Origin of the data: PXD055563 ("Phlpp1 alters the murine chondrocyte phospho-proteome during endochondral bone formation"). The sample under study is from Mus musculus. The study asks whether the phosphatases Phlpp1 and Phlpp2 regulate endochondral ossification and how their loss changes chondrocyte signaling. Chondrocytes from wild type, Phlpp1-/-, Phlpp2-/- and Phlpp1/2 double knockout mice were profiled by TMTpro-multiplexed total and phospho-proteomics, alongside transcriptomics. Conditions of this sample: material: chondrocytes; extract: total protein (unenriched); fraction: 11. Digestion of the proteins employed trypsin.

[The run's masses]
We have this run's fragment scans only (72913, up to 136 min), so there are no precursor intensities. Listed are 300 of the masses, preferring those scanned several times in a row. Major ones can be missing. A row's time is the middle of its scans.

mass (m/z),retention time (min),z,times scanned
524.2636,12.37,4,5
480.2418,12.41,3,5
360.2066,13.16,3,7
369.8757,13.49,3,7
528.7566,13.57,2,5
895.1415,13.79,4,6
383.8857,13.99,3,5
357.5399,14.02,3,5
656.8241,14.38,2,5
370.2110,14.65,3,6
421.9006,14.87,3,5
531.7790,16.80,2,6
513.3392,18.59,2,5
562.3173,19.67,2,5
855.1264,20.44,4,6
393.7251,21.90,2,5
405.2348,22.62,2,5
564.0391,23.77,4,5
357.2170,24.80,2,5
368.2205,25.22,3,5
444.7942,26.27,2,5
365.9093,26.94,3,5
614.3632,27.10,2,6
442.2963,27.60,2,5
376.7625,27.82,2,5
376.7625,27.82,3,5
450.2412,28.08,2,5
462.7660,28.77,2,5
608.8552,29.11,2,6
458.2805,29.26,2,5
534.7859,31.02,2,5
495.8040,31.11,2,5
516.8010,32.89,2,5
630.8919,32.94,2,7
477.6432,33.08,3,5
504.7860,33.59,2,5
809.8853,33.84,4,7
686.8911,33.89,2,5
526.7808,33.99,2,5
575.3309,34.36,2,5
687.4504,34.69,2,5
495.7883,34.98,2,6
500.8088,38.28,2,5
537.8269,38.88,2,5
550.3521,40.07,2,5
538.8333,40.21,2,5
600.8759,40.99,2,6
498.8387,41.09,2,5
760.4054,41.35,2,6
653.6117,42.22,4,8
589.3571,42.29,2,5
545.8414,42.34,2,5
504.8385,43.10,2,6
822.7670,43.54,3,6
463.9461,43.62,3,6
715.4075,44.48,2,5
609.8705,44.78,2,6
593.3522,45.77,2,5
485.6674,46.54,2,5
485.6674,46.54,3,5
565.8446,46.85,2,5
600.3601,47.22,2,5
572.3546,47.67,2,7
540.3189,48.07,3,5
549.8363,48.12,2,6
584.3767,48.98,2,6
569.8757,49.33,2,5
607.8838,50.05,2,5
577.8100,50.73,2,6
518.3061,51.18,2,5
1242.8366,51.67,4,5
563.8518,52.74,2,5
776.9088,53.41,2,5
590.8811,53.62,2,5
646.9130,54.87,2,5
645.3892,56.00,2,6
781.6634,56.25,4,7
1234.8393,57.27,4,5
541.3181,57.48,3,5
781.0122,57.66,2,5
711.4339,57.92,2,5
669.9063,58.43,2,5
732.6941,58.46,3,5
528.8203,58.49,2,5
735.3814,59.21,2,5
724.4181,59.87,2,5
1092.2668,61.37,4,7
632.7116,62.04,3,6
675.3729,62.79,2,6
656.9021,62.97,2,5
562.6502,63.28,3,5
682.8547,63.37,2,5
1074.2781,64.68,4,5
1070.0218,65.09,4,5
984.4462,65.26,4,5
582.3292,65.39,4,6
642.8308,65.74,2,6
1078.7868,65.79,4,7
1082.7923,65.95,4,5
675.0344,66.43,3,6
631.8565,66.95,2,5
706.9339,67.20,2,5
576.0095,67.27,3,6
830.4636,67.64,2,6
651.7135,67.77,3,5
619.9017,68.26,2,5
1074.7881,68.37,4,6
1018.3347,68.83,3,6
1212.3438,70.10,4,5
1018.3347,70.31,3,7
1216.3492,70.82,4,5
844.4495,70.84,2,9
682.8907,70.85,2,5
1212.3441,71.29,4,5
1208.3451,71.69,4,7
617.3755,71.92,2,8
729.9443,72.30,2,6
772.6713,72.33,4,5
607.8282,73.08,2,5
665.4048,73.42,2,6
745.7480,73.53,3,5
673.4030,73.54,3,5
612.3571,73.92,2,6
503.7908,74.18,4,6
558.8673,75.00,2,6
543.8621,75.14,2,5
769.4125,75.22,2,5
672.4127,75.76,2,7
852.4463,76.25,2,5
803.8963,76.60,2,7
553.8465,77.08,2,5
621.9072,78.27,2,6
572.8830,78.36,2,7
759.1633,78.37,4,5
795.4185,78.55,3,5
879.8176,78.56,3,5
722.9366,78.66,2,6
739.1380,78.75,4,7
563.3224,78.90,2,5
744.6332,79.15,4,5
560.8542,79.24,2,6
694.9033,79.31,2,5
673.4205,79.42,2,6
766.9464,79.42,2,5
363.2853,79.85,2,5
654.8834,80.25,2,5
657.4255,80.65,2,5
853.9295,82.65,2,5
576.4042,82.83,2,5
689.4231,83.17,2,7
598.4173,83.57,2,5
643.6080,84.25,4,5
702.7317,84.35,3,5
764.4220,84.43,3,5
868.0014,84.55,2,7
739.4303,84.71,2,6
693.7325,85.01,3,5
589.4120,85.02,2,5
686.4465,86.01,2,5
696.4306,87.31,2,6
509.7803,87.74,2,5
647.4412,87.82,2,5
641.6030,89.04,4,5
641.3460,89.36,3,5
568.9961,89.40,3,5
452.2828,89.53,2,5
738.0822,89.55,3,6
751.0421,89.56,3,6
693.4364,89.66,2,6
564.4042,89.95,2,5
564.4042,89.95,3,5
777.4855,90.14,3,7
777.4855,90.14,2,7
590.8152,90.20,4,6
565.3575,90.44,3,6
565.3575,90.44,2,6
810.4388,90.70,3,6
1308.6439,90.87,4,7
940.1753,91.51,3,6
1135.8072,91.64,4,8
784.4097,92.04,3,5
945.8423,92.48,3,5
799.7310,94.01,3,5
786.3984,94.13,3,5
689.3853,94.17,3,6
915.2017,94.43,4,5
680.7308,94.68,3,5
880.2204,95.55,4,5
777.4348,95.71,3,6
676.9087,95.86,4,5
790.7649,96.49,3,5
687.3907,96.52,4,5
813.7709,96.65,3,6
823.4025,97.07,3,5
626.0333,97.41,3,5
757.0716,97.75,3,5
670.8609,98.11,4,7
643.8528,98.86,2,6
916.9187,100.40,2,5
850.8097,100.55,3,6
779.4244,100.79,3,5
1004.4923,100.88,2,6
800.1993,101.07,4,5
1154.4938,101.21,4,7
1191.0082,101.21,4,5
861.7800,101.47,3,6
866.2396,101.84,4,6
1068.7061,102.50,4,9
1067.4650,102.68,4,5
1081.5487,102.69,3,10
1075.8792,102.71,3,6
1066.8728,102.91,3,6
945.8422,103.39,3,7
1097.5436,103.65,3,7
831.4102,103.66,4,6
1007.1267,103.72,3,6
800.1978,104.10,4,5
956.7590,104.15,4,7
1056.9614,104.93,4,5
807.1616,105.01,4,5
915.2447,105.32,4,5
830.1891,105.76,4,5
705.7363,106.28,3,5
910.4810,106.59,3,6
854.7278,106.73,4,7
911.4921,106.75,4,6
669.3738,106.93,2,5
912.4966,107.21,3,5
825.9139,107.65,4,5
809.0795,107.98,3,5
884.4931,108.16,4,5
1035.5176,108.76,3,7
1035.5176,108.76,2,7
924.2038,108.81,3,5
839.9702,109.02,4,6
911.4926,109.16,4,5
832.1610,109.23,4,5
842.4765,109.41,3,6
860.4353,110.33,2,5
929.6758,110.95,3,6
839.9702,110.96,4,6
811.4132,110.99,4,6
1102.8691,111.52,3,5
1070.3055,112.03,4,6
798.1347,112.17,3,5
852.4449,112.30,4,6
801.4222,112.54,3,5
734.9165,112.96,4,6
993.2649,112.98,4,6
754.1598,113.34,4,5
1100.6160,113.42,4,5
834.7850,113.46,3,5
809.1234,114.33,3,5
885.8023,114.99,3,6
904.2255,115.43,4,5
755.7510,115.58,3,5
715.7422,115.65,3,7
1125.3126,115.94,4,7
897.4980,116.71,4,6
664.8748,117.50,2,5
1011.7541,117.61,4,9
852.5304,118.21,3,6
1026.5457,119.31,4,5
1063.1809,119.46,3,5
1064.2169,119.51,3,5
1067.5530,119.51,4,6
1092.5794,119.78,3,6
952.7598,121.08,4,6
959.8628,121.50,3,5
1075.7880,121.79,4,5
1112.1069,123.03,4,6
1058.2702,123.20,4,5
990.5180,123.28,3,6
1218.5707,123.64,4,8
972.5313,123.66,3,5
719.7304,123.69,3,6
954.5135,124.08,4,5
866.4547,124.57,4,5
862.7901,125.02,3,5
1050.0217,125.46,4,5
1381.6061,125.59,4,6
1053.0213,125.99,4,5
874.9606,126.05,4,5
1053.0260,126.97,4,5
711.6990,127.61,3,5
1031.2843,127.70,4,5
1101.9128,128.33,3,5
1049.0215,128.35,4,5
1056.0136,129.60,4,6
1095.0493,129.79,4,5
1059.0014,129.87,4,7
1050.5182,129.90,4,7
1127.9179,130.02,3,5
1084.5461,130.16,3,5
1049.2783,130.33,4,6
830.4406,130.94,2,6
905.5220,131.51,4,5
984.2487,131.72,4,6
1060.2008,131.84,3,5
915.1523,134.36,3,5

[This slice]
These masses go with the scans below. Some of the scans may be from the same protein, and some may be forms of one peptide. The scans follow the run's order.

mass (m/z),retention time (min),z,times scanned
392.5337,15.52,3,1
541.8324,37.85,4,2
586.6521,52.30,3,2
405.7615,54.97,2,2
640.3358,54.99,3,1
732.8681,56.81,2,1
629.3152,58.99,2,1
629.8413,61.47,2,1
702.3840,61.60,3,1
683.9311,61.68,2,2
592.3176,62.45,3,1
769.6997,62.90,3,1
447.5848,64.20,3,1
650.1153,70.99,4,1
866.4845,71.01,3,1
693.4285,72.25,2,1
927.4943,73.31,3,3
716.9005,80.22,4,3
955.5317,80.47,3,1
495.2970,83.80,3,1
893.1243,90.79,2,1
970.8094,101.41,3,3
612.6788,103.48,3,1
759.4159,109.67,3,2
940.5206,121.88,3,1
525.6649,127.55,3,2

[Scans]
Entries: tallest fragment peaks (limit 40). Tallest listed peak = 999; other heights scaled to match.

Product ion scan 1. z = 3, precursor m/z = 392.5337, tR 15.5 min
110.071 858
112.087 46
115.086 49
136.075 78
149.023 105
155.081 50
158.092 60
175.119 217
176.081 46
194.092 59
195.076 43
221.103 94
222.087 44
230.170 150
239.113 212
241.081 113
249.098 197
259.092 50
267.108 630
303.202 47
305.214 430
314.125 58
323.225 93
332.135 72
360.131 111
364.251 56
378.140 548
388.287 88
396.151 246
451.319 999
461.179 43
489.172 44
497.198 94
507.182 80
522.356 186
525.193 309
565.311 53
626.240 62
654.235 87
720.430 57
Best candidate: HEEEEAK[+304.2071] (confidence 99%)
From: Proteasome subunit alpha type-4 (Psma4, Q9R1P0)
Annotation: {"y1": 451.319, "immonium H": 110.071, "b2": 267.108, "b3-H2O": 378.140, "whole tag": 305.214, "b4": 525.193, "b3": 396.151, "a2": 239.113, "b2-H2O": 249.098, "y2": 522.356, "internal EE-H2O": 241.081, "a4": 497.198, "b5": 654.235, "b4-H2O": 507.182, "a5": 626.240, "internal EE": 259.092}

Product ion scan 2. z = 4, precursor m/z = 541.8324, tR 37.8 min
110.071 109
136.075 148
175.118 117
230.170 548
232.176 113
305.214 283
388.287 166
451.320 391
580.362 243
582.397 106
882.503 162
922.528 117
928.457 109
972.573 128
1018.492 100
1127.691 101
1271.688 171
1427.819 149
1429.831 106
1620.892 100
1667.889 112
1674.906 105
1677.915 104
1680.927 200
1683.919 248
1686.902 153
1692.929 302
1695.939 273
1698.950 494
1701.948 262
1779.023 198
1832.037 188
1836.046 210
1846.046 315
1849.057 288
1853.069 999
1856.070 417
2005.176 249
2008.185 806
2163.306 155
Best candidate: [+304.2071]-K[+304.2071]ANDK[+304.2071]DEK[+304.2071] (confidence 90%)
From: Serrate RNA effector molecule homolog (Srrt, Q99MR6)
Annotation: {"y1": 451.320, "whole tag": 305.214, "y2": 580.362, "y7": 1427.819, "y4": 1127.691}

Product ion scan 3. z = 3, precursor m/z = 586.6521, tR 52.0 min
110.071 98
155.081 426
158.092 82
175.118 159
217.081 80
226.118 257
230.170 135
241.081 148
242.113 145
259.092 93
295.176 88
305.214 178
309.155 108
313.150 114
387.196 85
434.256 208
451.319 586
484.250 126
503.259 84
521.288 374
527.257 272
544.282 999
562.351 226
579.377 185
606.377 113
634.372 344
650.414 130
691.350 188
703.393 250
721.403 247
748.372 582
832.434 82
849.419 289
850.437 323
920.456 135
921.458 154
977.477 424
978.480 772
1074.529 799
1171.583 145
Best candidate: [+304.2071]-ESLSEEEAQK[+304.2071] (confidence 99%)
From: Serrate RNA effector molecule homolog (Srrt, Q99MR6)
Annotation: {"y1": 451.319, "b2": 521.288, "b3": 634.372, "b4-H2O": 703.393, "b4": 721.403, "y2-NH3": 562.351, "b1": 434.256, "y2": 579.377, "whole tag": 305.214, "y3": 650.414, "a3": 606.377, "b5-H2O": 832.434}

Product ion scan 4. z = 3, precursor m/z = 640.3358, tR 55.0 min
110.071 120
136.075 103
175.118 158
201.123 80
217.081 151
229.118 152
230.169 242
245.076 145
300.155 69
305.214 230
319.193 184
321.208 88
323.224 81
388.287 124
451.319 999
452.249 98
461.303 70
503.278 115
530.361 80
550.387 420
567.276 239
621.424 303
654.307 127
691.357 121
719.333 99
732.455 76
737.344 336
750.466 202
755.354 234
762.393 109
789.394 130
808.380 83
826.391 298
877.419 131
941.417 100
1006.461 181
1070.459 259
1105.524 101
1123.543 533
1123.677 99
Best candidate: [+304.2071]-M[+15.9949]DSTAN[+0.9840]EVEAVK[+304.2071] (confidence 99%)
From: Protein disulfide-isomerase (P4hb, P09103)
Annotation: {"y1": 451.319, "y2": 550.387, "b4-H2O": 737.344, "y3": 621.424, "b5": 826.391, "b7": 1070.459, "b2": 567.276, "b4": 755.354, "whole tag": 305.214, "y4": 750.466, "b7-CH4SO": 1006.461, "internal EV": 229.118, "internal N[+0.9840]E-CO": 217.081, "internal N[+0.9840]E": 245.076, "b6-CH4SO": 877.419, "b3": 654.307, "b4-CH4SO": 691.357, "b2-CH4SO": 503.278, "b5-CH4SO": 762.393, "b8-CH4SO": 1105.524, "b6": 941.417, "b1": 452.249, "b5-H2O": 808.380, "internal EV-CO": 201.123, "y4-H2O": 732.455, "internal VEA": 300.155}

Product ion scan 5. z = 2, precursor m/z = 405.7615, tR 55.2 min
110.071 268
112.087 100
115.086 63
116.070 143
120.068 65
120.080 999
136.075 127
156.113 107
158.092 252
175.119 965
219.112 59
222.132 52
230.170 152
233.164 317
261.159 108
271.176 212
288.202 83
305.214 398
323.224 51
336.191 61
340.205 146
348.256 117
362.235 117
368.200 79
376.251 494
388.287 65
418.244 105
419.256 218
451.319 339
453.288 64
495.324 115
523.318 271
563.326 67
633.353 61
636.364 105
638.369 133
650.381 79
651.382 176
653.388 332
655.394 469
Best candidate: unknown

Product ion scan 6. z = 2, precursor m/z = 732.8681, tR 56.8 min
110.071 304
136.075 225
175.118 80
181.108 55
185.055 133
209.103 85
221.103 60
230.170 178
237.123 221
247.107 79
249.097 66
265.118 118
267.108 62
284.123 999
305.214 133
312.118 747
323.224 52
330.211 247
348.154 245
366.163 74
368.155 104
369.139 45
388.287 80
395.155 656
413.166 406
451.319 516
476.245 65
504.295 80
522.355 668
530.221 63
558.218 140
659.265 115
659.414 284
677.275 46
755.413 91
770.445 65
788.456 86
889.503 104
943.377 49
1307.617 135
Best candidate: no reliable match

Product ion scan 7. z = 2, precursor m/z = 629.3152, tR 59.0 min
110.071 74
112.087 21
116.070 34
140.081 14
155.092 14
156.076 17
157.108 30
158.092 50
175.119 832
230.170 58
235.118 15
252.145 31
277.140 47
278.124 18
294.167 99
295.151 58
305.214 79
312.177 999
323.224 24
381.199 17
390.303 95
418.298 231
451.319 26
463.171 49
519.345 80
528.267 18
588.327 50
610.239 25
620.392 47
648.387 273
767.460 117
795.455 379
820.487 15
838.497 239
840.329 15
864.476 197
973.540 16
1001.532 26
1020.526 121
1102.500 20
Best candidate: [+304.2071]-ITEFC[+47.9847]HR (confidence 90%)
From: Protein disulfide-isomerase (P4hb, P09103)
Annotation: {"y2": 312.177, "y1": 175.119, "b4": 795.455, "b3": 648.387, "b1": 418.298, "a4": 767.460, "y2-H2O": 294.167, "a1": 390.303, "b2": 519.345, "whole tag": 305.214, "immonium H": 110.071, "y2-NH3": 295.151, "y1-NH3": 158.092, "y3": 463.171, "a3": 620.392, "y1-H2O": 157.108, "y4": 610.239, "immonium R-NH3": 112.087, "y6": 840.329}

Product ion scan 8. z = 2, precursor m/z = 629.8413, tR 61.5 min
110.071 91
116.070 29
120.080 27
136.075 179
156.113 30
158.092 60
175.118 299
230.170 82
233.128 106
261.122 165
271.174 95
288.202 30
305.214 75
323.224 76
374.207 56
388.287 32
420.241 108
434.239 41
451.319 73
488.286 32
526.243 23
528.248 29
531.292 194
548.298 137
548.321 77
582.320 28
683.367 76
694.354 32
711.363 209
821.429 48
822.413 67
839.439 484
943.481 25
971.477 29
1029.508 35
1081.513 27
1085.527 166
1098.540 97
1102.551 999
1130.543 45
Best candidate: [+304.2071]-DQYPYLR (confidence 99%)
From: Perilipin-2 (Plin2, P43883)
Annotation: {"y6": 839.439, "y1": 175.118, "b3": 711.363, "y4-NH3": 531.292, "immonium Y": 136.075, "internal YP": 261.122, "b2": 548.298, "b1": 420.241, "internal YP-CO": 233.128, "y2-NH3": 271.174, "y4": 548.321, "a3": 683.367, "whole tag": 305.214, "y6-NH3": 822.413, "y1-NH3": 158.092, "internal PYL": 374.207, "y3-NH3": 434.239, "y5-NH3": 694.354, "y2": 288.202, "b5": 971.477, "a5": 943.481}

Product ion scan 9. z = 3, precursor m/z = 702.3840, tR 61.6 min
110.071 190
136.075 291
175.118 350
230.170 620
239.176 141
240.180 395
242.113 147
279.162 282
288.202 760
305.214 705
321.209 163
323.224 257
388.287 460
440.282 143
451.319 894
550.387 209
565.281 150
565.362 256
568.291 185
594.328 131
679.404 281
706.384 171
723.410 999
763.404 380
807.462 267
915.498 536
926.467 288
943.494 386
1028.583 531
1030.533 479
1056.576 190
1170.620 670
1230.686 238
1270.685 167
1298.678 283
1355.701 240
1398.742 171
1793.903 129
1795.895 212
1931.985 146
Best candidate: [+304.2071]-RFDGYLNQGANNK[+304.2071] (confidence 99%)
From: Long-chain fatty acid transport protein 4 (Slc27a4, Q91VE0)
Annotation: {"b3": 723.410, "y1": 451.319, "whole tag": 305.214, "b7": 1170.620, "a5": 915.498, "a6": 1028.583, "b5": 943.494, "b4-NH3": 763.404, "immonium Y": 136.075, "b5-NH3": 926.467, "b8": 1298.678, "y3": 679.404, "y5": 807.462, "y2": 565.362, "b9": 1355.701, "b6": 1056.576, "b3-NH3": 706.384, "a8": 1270.685}

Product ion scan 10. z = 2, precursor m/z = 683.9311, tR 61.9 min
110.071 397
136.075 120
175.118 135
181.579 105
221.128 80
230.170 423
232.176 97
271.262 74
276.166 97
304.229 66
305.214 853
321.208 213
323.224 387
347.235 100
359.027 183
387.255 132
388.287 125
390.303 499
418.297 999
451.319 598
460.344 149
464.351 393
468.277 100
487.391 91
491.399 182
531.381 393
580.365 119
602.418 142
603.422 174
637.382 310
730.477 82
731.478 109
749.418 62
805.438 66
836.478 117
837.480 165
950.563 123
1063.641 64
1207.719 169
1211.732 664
Best candidate: [+304.2071]-IIAQGEK[+304.2071] (confidence 99%)
From: cAMP-dependent protein kinase type II-alpha regulatory subunit (Prkar2a, P12367)
Annotation: {"b1": 418.297, "whole tag": 305.214, "y1": 451.319, "a1": 390.303, "b2": 531.381, "y3": 637.382, "b3": 602.418, "y2": 580.365, "y5": 836.478, "b4": 730.477}

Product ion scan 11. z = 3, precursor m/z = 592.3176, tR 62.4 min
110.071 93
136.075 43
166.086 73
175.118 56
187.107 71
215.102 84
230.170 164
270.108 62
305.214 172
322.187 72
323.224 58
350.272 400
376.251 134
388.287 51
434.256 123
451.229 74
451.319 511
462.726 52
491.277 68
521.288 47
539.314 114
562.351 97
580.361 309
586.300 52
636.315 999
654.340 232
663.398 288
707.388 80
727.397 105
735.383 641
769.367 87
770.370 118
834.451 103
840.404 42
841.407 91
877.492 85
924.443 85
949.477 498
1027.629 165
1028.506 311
Best candidate: [+304.2071]-ESDVVDVM[+15.9949]EK[+304.2071] (confidence 99%)
From: Sorbin and SH3 domain-containing protein 2 (Sorbs2, Q3UTJ2)
Annotation: {"b3": 636.315, "b4": 735.383, "y1": 451.319, "b6": 949.477, "y2": 580.361, "y3-CH4SO": 663.398, "whole tag": 305.214, "b1": 434.256, "y3": 727.397, "b5": 834.451, "y2-H2O": 562.351, "y5-CH4SO": 877.492, "internal DV": 215.102, "a4": 707.388, "internal DV-CO": 187.107, "b2": 521.288}

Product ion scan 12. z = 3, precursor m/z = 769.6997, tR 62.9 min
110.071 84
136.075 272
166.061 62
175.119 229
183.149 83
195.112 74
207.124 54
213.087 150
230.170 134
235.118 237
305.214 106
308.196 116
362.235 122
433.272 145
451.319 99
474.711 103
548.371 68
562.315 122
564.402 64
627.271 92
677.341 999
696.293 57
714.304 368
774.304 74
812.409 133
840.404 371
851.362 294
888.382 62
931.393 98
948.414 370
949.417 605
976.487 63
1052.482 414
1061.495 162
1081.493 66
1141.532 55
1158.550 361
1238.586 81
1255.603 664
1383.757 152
Best candidate: [+304.2071]-GAEDYPDPPLPHSYSSDR (confidence 99%)
From: Sorbin and SH3 domain-containing protein 2 (Sorbs2, Q3UTJ2)
Annotation: {"b4": 677.341, "y11": 1255.603, "b7": 1052.482, "b5": 840.404, "y8": 948.414, "y6": 714.304, "y10": 1158.550, "y7": 851.362, "immonium Y": 136.075, "internal PH": 235.118, "y1": 175.119, "y9": 1061.495, "internal PD": 213.087, "b2": 433.272, "a5": 812.409, "b1": 362.235, "b3": 562.315, "internal PPL": 308.196, "whole tag": 305.214, "y8^2": 474.711, "y8-NH3": 931.393, "y5": 627.271, "immonium H": 110.071, "y11-NH3": 1238.586, "internal PP": 195.112, "y6-H2O": 696.293, "y10-NH3": 1141.532, "internal PH-CO": 207.124}

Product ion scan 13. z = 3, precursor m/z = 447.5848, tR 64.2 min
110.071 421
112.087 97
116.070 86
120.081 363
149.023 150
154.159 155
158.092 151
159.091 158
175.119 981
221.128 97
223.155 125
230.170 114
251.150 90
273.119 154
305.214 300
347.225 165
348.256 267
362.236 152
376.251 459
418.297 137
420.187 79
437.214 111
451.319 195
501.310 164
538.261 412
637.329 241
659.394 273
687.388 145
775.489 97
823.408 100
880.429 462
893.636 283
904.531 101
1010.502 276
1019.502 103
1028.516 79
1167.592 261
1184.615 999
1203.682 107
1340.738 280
Best candidate: [+304.2071]-RGWVTFDR (confidence 99%)
From: Serrate RNA effector molecule homolog (Srrt, Q99MR6)
Annotation: {"y1": 175.119, "y7": 880.429, "y4": 538.261, "immonium F": 120.081, "whole tag": 305.214, "p": 1340.738, "y5": 637.329, "b2-NH3": 501.310, "immonium W": 159.091, "y2-NH3": 273.119, "y1-NH3": 158.092, "b3-NH3": 687.388, "y3": 437.214, "b5": 904.531, "y6": 823.408, "immonium R-NH3": 112.087, "y3-NH3": 420.187}

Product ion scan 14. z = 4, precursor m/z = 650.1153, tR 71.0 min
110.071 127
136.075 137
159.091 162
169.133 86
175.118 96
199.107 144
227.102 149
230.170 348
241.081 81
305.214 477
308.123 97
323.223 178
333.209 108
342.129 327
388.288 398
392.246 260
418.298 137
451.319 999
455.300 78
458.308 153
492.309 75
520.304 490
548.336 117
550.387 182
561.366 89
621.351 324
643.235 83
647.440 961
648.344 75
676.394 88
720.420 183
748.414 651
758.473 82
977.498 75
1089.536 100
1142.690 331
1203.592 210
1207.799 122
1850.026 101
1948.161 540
Best candidate: [+304.2071]-SQEVPEDWDK[+304.2071]QPVK[+304.2071] (confidence 99%)
From: Protein disulfide-isomerase (P4hb, P09103)
Annotation: {"y1": 451.319, "y3": 647.440, "b4": 748.414, "b2": 520.304, "whole tag": 305.214, "internal PED": 342.129, "a3": 621.351, "b1": 392.246, "a4": 720.420, "y2": 550.387, "immonium W": 159.091, "internal PE": 227.102, "internal PE-CO": 199.107, "y5": 1207.799, "internal DK[+304.2071]": 548.336, "y10": 1850.026, "b7": 1089.536, "internal K[+304.2071]Q": 561.366, "internal DK[+304.2071]Q": 676.394, "internal PEDWD": 643.235, "y4-NH3": 758.473, "a2": 492.309}

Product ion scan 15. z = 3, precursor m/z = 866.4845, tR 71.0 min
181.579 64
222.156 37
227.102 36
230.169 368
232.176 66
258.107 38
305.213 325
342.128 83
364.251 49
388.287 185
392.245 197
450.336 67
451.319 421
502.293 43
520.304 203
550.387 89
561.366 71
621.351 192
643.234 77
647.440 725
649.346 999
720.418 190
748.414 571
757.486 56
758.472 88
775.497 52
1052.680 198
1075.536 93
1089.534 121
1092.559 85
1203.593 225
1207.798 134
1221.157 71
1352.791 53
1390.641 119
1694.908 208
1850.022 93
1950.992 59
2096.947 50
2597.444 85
The same neutral mass as scan 14, in a different charge state and at about the same time. The peaks in common include scan 14's b2, b4, b7, y1, y2, y3, y5 and y10.
Best candidate: [+304.2071]-SQEVPEDWDK[+304.2071]QPVK[+304.2071] (confidence 99%)
From: Protein disulfide-isomerase (P4hb, P09103)
Annotation: {"b3": 649.346, "y3": 647.440, "b4": 748.414, "y1": 451.319, "whole tag": 305.213, "b2": 520.304, "b1": 392.245, "a3": 621.351, "a4": 720.418, "y5": 1207.798, "b7": 1089.534, "b9": 1390.641, "y10": 1850.022, "internal PEDWDK[+304.2071]": 1075.536, "y2": 550.387, "y4-NH3": 758.472, "p": 2597.444, "internal PED": 342.128, "internal PEDWD": 643.234, "internal K[+304.2071]Q": 561.366, "b11": 1950.992, "y4-H2O": 757.486, "y4": 775.497, "a1": 364.251, "b2-H2O": 502.293, "internal QE": 258.107, "internal PE": 227.102}

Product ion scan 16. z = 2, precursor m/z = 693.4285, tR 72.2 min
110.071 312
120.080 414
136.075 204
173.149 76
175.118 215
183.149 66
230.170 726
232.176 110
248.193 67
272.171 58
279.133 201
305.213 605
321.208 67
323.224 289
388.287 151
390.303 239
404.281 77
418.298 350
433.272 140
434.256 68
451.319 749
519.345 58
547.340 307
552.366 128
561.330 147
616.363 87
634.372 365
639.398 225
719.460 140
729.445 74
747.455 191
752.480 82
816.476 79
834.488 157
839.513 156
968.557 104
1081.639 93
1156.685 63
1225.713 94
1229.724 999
Best candidate: [+304.2071]-LESLSTK[+304.2071] (confidence 99%)
From: Perilipin-2 (Plin2, P43883)
Annotation: {"y1": 451.319, "whole tag": 305.213, "b3": 634.372, "b1": 418.298, "b2": 547.340, "a1": 390.303, "y3": 639.398, "b4": 747.455, "b5": 834.488, "y5": 839.513, "a4": 719.460, "y2": 552.366, "y6": 968.557, "b3-H2O": 616.363, "y4": 752.480, "b5-H2O": 816.476, "b4-H2O": 729.445, "a2": 519.345}

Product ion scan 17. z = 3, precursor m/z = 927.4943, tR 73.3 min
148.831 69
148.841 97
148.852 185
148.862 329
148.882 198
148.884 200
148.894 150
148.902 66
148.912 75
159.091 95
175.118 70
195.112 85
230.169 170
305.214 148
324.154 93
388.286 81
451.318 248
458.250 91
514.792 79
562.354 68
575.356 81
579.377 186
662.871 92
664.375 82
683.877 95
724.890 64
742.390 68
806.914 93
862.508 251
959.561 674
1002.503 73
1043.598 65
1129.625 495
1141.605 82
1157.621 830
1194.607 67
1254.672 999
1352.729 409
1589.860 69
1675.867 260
Best candidate: [+304.2071]-GGRPNEIEPPPPEM[+15.9949]PPWQK[+304.2071] (confidence 99%)
From: Protein FAM98A (Fam98a, Q3TJZ6) (or a close relative)
Annotation: {"b9": 1254.672, "b8": 1157.621, "y5": 959.561, "a8": 1129.625, "y4": 862.508, "y1": 451.318, "y2": 579.377, "whole tag": 305.214, "immonium W": 159.091, "internal EPP": 324.154, "b6^2": 458.250, "internal PP": 195.112, "b3": 575.356, "b7^2": 514.792, "y2-NH3": 562.354, "b11^2": 724.890}

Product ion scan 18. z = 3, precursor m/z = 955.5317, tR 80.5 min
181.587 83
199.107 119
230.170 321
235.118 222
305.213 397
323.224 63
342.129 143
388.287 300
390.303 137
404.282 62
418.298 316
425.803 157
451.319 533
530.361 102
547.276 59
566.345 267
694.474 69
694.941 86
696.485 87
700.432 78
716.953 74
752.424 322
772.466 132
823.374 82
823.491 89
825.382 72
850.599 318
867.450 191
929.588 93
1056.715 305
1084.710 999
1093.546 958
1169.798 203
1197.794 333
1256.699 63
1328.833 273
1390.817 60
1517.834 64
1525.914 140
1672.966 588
Best candidate: [+304.2071]-IK[+304.2071]PHLMSQEVPEDWDK[+304.2071] (confidence 99%)
From: Protein disulfide-isomerase (P4hb, P09103)
Annotation: {"b4": 1084.710, "y6": 1093.546, "b9": 1672.966, "y1": 451.319, "whole tag": 305.213, "b5": 1197.794, "y3": 752.424, "b2": 850.599, "b1": 418.298, "a4": 1056.715, "b6": 1328.833, "y2": 566.345, "internal PH": 235.118, "a5": 1169.798, "y4": 867.450, "b2^2": 425.803, "internal PED": 342.129, "b8-H2O": 1525.914, "a1": 390.303, "b8^2": 772.466, "internal K[+304.2071]P": 530.361, "y6^2": 547.276}

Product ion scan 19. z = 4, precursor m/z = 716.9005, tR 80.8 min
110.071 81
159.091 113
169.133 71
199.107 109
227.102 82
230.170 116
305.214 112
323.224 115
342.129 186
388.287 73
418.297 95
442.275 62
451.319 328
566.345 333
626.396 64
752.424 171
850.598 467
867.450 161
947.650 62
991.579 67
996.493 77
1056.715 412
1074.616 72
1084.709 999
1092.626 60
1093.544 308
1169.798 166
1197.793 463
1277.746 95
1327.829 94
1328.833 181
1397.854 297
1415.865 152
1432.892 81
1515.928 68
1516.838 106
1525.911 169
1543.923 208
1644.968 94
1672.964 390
Same neutral mass as scan 18, in a different charge state and at about the same time. Recurring here: scan 18's b5, b6, b9, y1, y2, y3, y4 and y6.
Best candidate: [+304.2071]-IK[+304.2071]PHLMSQEVPEDWDK[+304.2071] (confidence 99%)
From: Protein disulfide-isomerase (P4hb, P09103)
Annotation: {"b4": 1084.709, "b2": 850.598, "b5": 1197.793, "a4": 1056.715, "b9": 1672.964, "y2": 566.345, "y1": 451.319, "y6": 1093.544, "b7-H2O": 1397.854, "b8": 1543.923, "internal PED": 342.129, "b6": 1328.833, "y3": 752.424, "b8-H2O": 1525.911, "a5": 1169.798, "y4": 867.450, "b7": 1415.865, "immonium W": 159.091, "whole tag": 305.214, "internal PE-CO": 199.107, "b1": 418.297, "a9": 1644.968, "internal PE": 227.102, "immonium H": 110.071, "y5": 996.493, "a8": 1515.928, "b3": 947.650}

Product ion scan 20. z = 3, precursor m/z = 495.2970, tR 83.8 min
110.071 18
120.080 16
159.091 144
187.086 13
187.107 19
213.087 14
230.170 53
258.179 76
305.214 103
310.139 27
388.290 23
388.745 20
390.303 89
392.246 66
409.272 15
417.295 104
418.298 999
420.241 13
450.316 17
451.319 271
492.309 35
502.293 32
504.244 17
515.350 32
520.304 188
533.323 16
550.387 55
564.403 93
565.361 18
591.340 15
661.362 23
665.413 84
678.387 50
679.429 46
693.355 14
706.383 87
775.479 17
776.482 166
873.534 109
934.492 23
Best candidate: no peptide assigned

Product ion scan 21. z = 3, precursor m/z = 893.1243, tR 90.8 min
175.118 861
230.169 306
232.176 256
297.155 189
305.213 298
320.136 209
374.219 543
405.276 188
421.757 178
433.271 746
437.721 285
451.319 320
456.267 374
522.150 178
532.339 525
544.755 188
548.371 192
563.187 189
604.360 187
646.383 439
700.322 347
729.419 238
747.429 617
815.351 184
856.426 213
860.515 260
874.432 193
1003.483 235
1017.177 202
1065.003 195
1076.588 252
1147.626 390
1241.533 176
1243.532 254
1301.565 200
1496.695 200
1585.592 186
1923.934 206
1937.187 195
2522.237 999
Best candidate: [+304.2071]-QVNTISEAIVAEEDEEGRLDR (confidence 90%)
From: Zinc finger protein 830 (Znf830, Q8R1N0)
Annotation: {"y1": 175.118, "b1": 433.271, "b4": 747.429, "b2": 532.339, "b3": 646.383, "b8": 1147.626, "y12-H2O^2": 700.322, "whole tag": 305.213, "y7^2": 437.721, "b5": 860.515, "b7": 1076.588, "b4-H2O": 729.419, "y7-H2O": 856.426, "y11-NH3": 1301.565, "y19-NH3^2": 1065.003, "y7": 874.432, "a1": 405.276}

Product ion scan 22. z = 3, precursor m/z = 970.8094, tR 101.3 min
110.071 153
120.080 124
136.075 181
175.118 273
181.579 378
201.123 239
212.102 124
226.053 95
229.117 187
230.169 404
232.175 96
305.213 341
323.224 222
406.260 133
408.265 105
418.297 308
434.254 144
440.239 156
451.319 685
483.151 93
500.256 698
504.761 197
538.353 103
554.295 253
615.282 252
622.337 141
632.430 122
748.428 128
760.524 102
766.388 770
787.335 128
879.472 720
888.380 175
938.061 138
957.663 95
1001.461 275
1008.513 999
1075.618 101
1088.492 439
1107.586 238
Best candidate: [+304.2071]-ETSSGIEVEASDLSLSLTGDDGGPNR (confidence 99%)
From: DDB1- and CUL4-associated factor 8 (Dcaf8, Q8N7N5)
Annotation: {"b7": 1008.513, "b5": 766.388, "b6": 879.472, "y5": 500.256, "y11": 1088.492, "whole tag": 305.213, "y10": 1001.461, "y1": 175.118, "y6": 615.282, "internal LS": 201.123, "b8": 1107.586, "internal EV": 229.117, "y9": 888.380, "b1": 434.254, "b3": 622.337, "a1": 406.260, "y8": 787.335, "internal PN": 212.102}

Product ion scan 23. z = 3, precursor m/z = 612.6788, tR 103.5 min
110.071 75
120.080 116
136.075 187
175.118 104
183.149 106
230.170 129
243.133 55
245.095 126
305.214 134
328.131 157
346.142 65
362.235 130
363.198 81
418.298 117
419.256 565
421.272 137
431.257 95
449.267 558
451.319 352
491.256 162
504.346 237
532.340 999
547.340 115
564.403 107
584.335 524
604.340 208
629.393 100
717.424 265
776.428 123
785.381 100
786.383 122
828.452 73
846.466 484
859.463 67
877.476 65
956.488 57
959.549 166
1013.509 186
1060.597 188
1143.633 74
Best candidate: [+304.2071]-NIPM[+15.9949]TLELLQSTR (confidence 99%)
From: Transcription elongation factor A protein 1 (Tcea1, P10711)
Annotation: {"b2": 532.340, "b1": 419.256, "y7": 846.466, "y6": 717.424, "a2": 504.346, "y5": 604.340, "y9": 1060.597, "y8": 959.549, "y4": 491.256, "internal PM[+15.9949]T-H2O": 328.131, "whole tag": 305.214, "internal PM[+15.9949]": 245.095, "b4": 776.428, "y1": 175.118, "b3": 629.393, "y3": 363.198, "y10-CH4SO": 1143.633, "y7-H2O": 828.452, "b5-H2O": 859.463, "internal PM[+15.9949]T": 346.142, "b5": 877.476, "internal LE": 243.133}

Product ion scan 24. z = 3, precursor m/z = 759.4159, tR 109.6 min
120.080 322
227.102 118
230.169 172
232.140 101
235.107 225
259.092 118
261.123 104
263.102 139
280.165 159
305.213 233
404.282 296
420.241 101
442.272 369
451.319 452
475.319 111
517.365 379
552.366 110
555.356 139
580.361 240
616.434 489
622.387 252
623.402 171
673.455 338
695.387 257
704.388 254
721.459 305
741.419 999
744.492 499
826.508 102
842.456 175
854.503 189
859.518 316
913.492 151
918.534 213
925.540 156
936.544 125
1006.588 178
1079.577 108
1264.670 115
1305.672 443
Best candidate: [+304.2071]-VLVGAN[+0.9840]FEEVAFDEK[+304.2071] (confidence 99%)
From: Protein disulfide-isomerase (P4hb, P09103)
Annotation: {"b5": 744.492, "b3": 616.434, "y1": 451.319, "b2": 517.365, "b4": 673.455, "immonium F": 120.080, "b6": 859.518, "b1": 404.282, "y3": 695.387, "y2": 580.361, "whole tag": 305.213, "internal N[+0.9840]F-CO": 235.107, "b7": 1006.588, "y4": 842.456, "y5": 913.492, "internal N[+0.9840]F": 263.102, "internal EE": 259.092, "b9": 1264.670}

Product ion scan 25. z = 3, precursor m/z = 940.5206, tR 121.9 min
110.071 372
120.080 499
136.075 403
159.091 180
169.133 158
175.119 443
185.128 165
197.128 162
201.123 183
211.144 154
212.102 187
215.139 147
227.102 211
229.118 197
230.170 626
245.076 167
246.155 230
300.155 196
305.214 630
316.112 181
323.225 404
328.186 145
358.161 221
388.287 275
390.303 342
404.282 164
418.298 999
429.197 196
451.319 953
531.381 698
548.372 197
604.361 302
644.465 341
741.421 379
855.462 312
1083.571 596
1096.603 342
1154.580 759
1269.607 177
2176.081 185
Best candidate: [+304.2071]-LLLPDDFK[+304.2071]DFNLLYEEAR (confidence 90%)
From: BTB/POZ domain-containing protein KCTD15 (Kctd15, Q8K0E1)
Annotation: {"b1": 418.298, "y9": 1154.580, "b2": 531.381, "whole tag": 305.214, "immonium F": 120.080, "y1": 175.119, "immonium Y": 136.075, "a1": 390.303, "b3": 644.465, "y2": 246.155, "y15": 2176.081, "y10": 1269.607}

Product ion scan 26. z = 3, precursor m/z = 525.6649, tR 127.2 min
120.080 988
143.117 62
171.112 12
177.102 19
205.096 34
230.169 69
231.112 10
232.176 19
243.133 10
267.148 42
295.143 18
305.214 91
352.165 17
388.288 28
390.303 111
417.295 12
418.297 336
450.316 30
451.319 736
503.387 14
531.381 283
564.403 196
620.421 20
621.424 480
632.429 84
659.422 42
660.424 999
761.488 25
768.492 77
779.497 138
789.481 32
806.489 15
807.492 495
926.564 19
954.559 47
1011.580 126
Best candidate: [+304.2071]-ILEFFGLK[+304.2071] (confidence 99%)
From: Protein disulfide-isomerase (P4hb, P09103)
Annotation: {"b3": 660.424, "immonium F": 120.080, "y1": 451.319, "b4": 807.492, "y3": 621.424, "b1": 418.297, "b2": 531.381, "y2": 564.403, "a4": 779.497, "b6": 1011.580, "a1": 390.303, "whole tag": 305.214, "a3": 632.429, "y4": 768.492, "internal GL-CO": 143.117, "b5": 954.559, "internal FF-CO": 267.148, "internal FG": 205.096, "b4-H2O": 789.481, "a5": 926.564, "internal FG-CO": 177.102, "internal FF": 295.143, "internal FFG": 352.165, "a2": 503.387, "internal GL": 171.112, "internal LE": 243.133}

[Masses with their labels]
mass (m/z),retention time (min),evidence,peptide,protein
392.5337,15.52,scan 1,HEEEEAK[+304.2071],Psma4
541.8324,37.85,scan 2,[+304.2071]-K[+304.2071]ANDK[+304.2071]DEK[+304.2071],Srrt
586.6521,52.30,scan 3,[+304.2071]-ESLSEEEAQK[+304.2071],Srrt
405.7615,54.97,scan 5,unlabelled,-
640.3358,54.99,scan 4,[+304.2071]-M[+15.9949]DSTAN[+0.9840]EVEAVK[+304.2071],P4hb
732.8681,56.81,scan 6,unlabelled,-
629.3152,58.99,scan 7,[+304.2071]-ITEFC[+47.9847]HR,P4hb
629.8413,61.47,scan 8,[+304.2071]-DQYPYLR,Plin2
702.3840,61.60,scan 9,[+304.2071]-RFDGYLNQGANNK[+304.2071],Slc27a4
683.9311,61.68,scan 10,[+304.2071]-IIAQGEK[+304.2071],Prkar2a
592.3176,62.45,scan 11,[+304.2071]-ESDVVDVM[+15.9949]EK[+304.2071],Sorbs2
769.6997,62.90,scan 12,[+304.2071]-GAEDYPDPPLPHSYSSDR,Sorbs2
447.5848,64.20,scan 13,[+304.2071]-RGWVTFDR,Srrt
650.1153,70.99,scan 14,[+304.2071]-SQEVPEDWDK[+304.2071]QPVK[+304.2071],P4hb
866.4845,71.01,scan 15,[+304.2071]-SQEVPEDWDK[+304.2071]QPVK[+304.2071],P4hb
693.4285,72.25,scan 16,[+304.2071]-LESLSTK[+304.2071],Plin2
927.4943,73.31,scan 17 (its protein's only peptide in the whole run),[+304.2071]-GGRPNEIEPPPPEM[+15.9949]PPWQK[+304.2071],Fam98a (or a close relative) (rests on one peptide)
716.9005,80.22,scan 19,[+304.2071]-IK[+304.2071]PHLMSQEVPEDWDK[+304.2071],P4hb
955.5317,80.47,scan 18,[+304.2071]-IK[+304.2071]PHLMSQEVPEDWDK[+304.2071],P4hb
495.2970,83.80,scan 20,unlabelled,-
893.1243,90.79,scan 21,[+304.2071]-QVNTISEAIVAEEDEEGRLDR,Znf830
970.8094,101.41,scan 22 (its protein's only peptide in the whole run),[+304.2071]-ETSSGIEVEASDLSLSLTGDDGGPNR,Dcaf8 (rests on one peptide)
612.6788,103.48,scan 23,[+304.2071]-NIPM[+15.9949]TLELLQSTR,Tcea1
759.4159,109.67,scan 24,[+304.2071]-VLVGAN[+0.9840]FEEVAFDEK[+304.2071],P4hb
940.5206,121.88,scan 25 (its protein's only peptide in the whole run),[+304.2071]-LLLPDDFK[+304.2071]DFNLLYEEAR,Kctd15 (rests on one peptide)
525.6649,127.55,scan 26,[+304.2071]-ILEFFGLK[+304.2071],P4hb

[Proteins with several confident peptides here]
- Scans 2, 3 and 13: 3 peptides of Serrate RNA effector molecule homolog (Srrt, Q99MR6). These scans cover residues 301-308, 463-470 and 677-686 of its 875 residues.
- Scans 4, 7, 14, 15, 18, 19, 24 and 26: 6 peptides of Protein disulfide-isomerase (P4hb, P09103). These scans cover residues 303-310, 341-347, 353-387 and 427-438 of its 509 residues.
- Scans 8 and 16: 2 peptides of Perilipin-2 (Plin2, P43883). These scans cover residues 38-44 and 218-224 of its 425 residues.
- Scans 11 and 12: 2 peptides of Sorbin and SH3 domain-containing protein 2 (Sorbs2, Q3UTJ2). These scans cover residues 1083-1100 and 1144-1153 of its 1180 residues.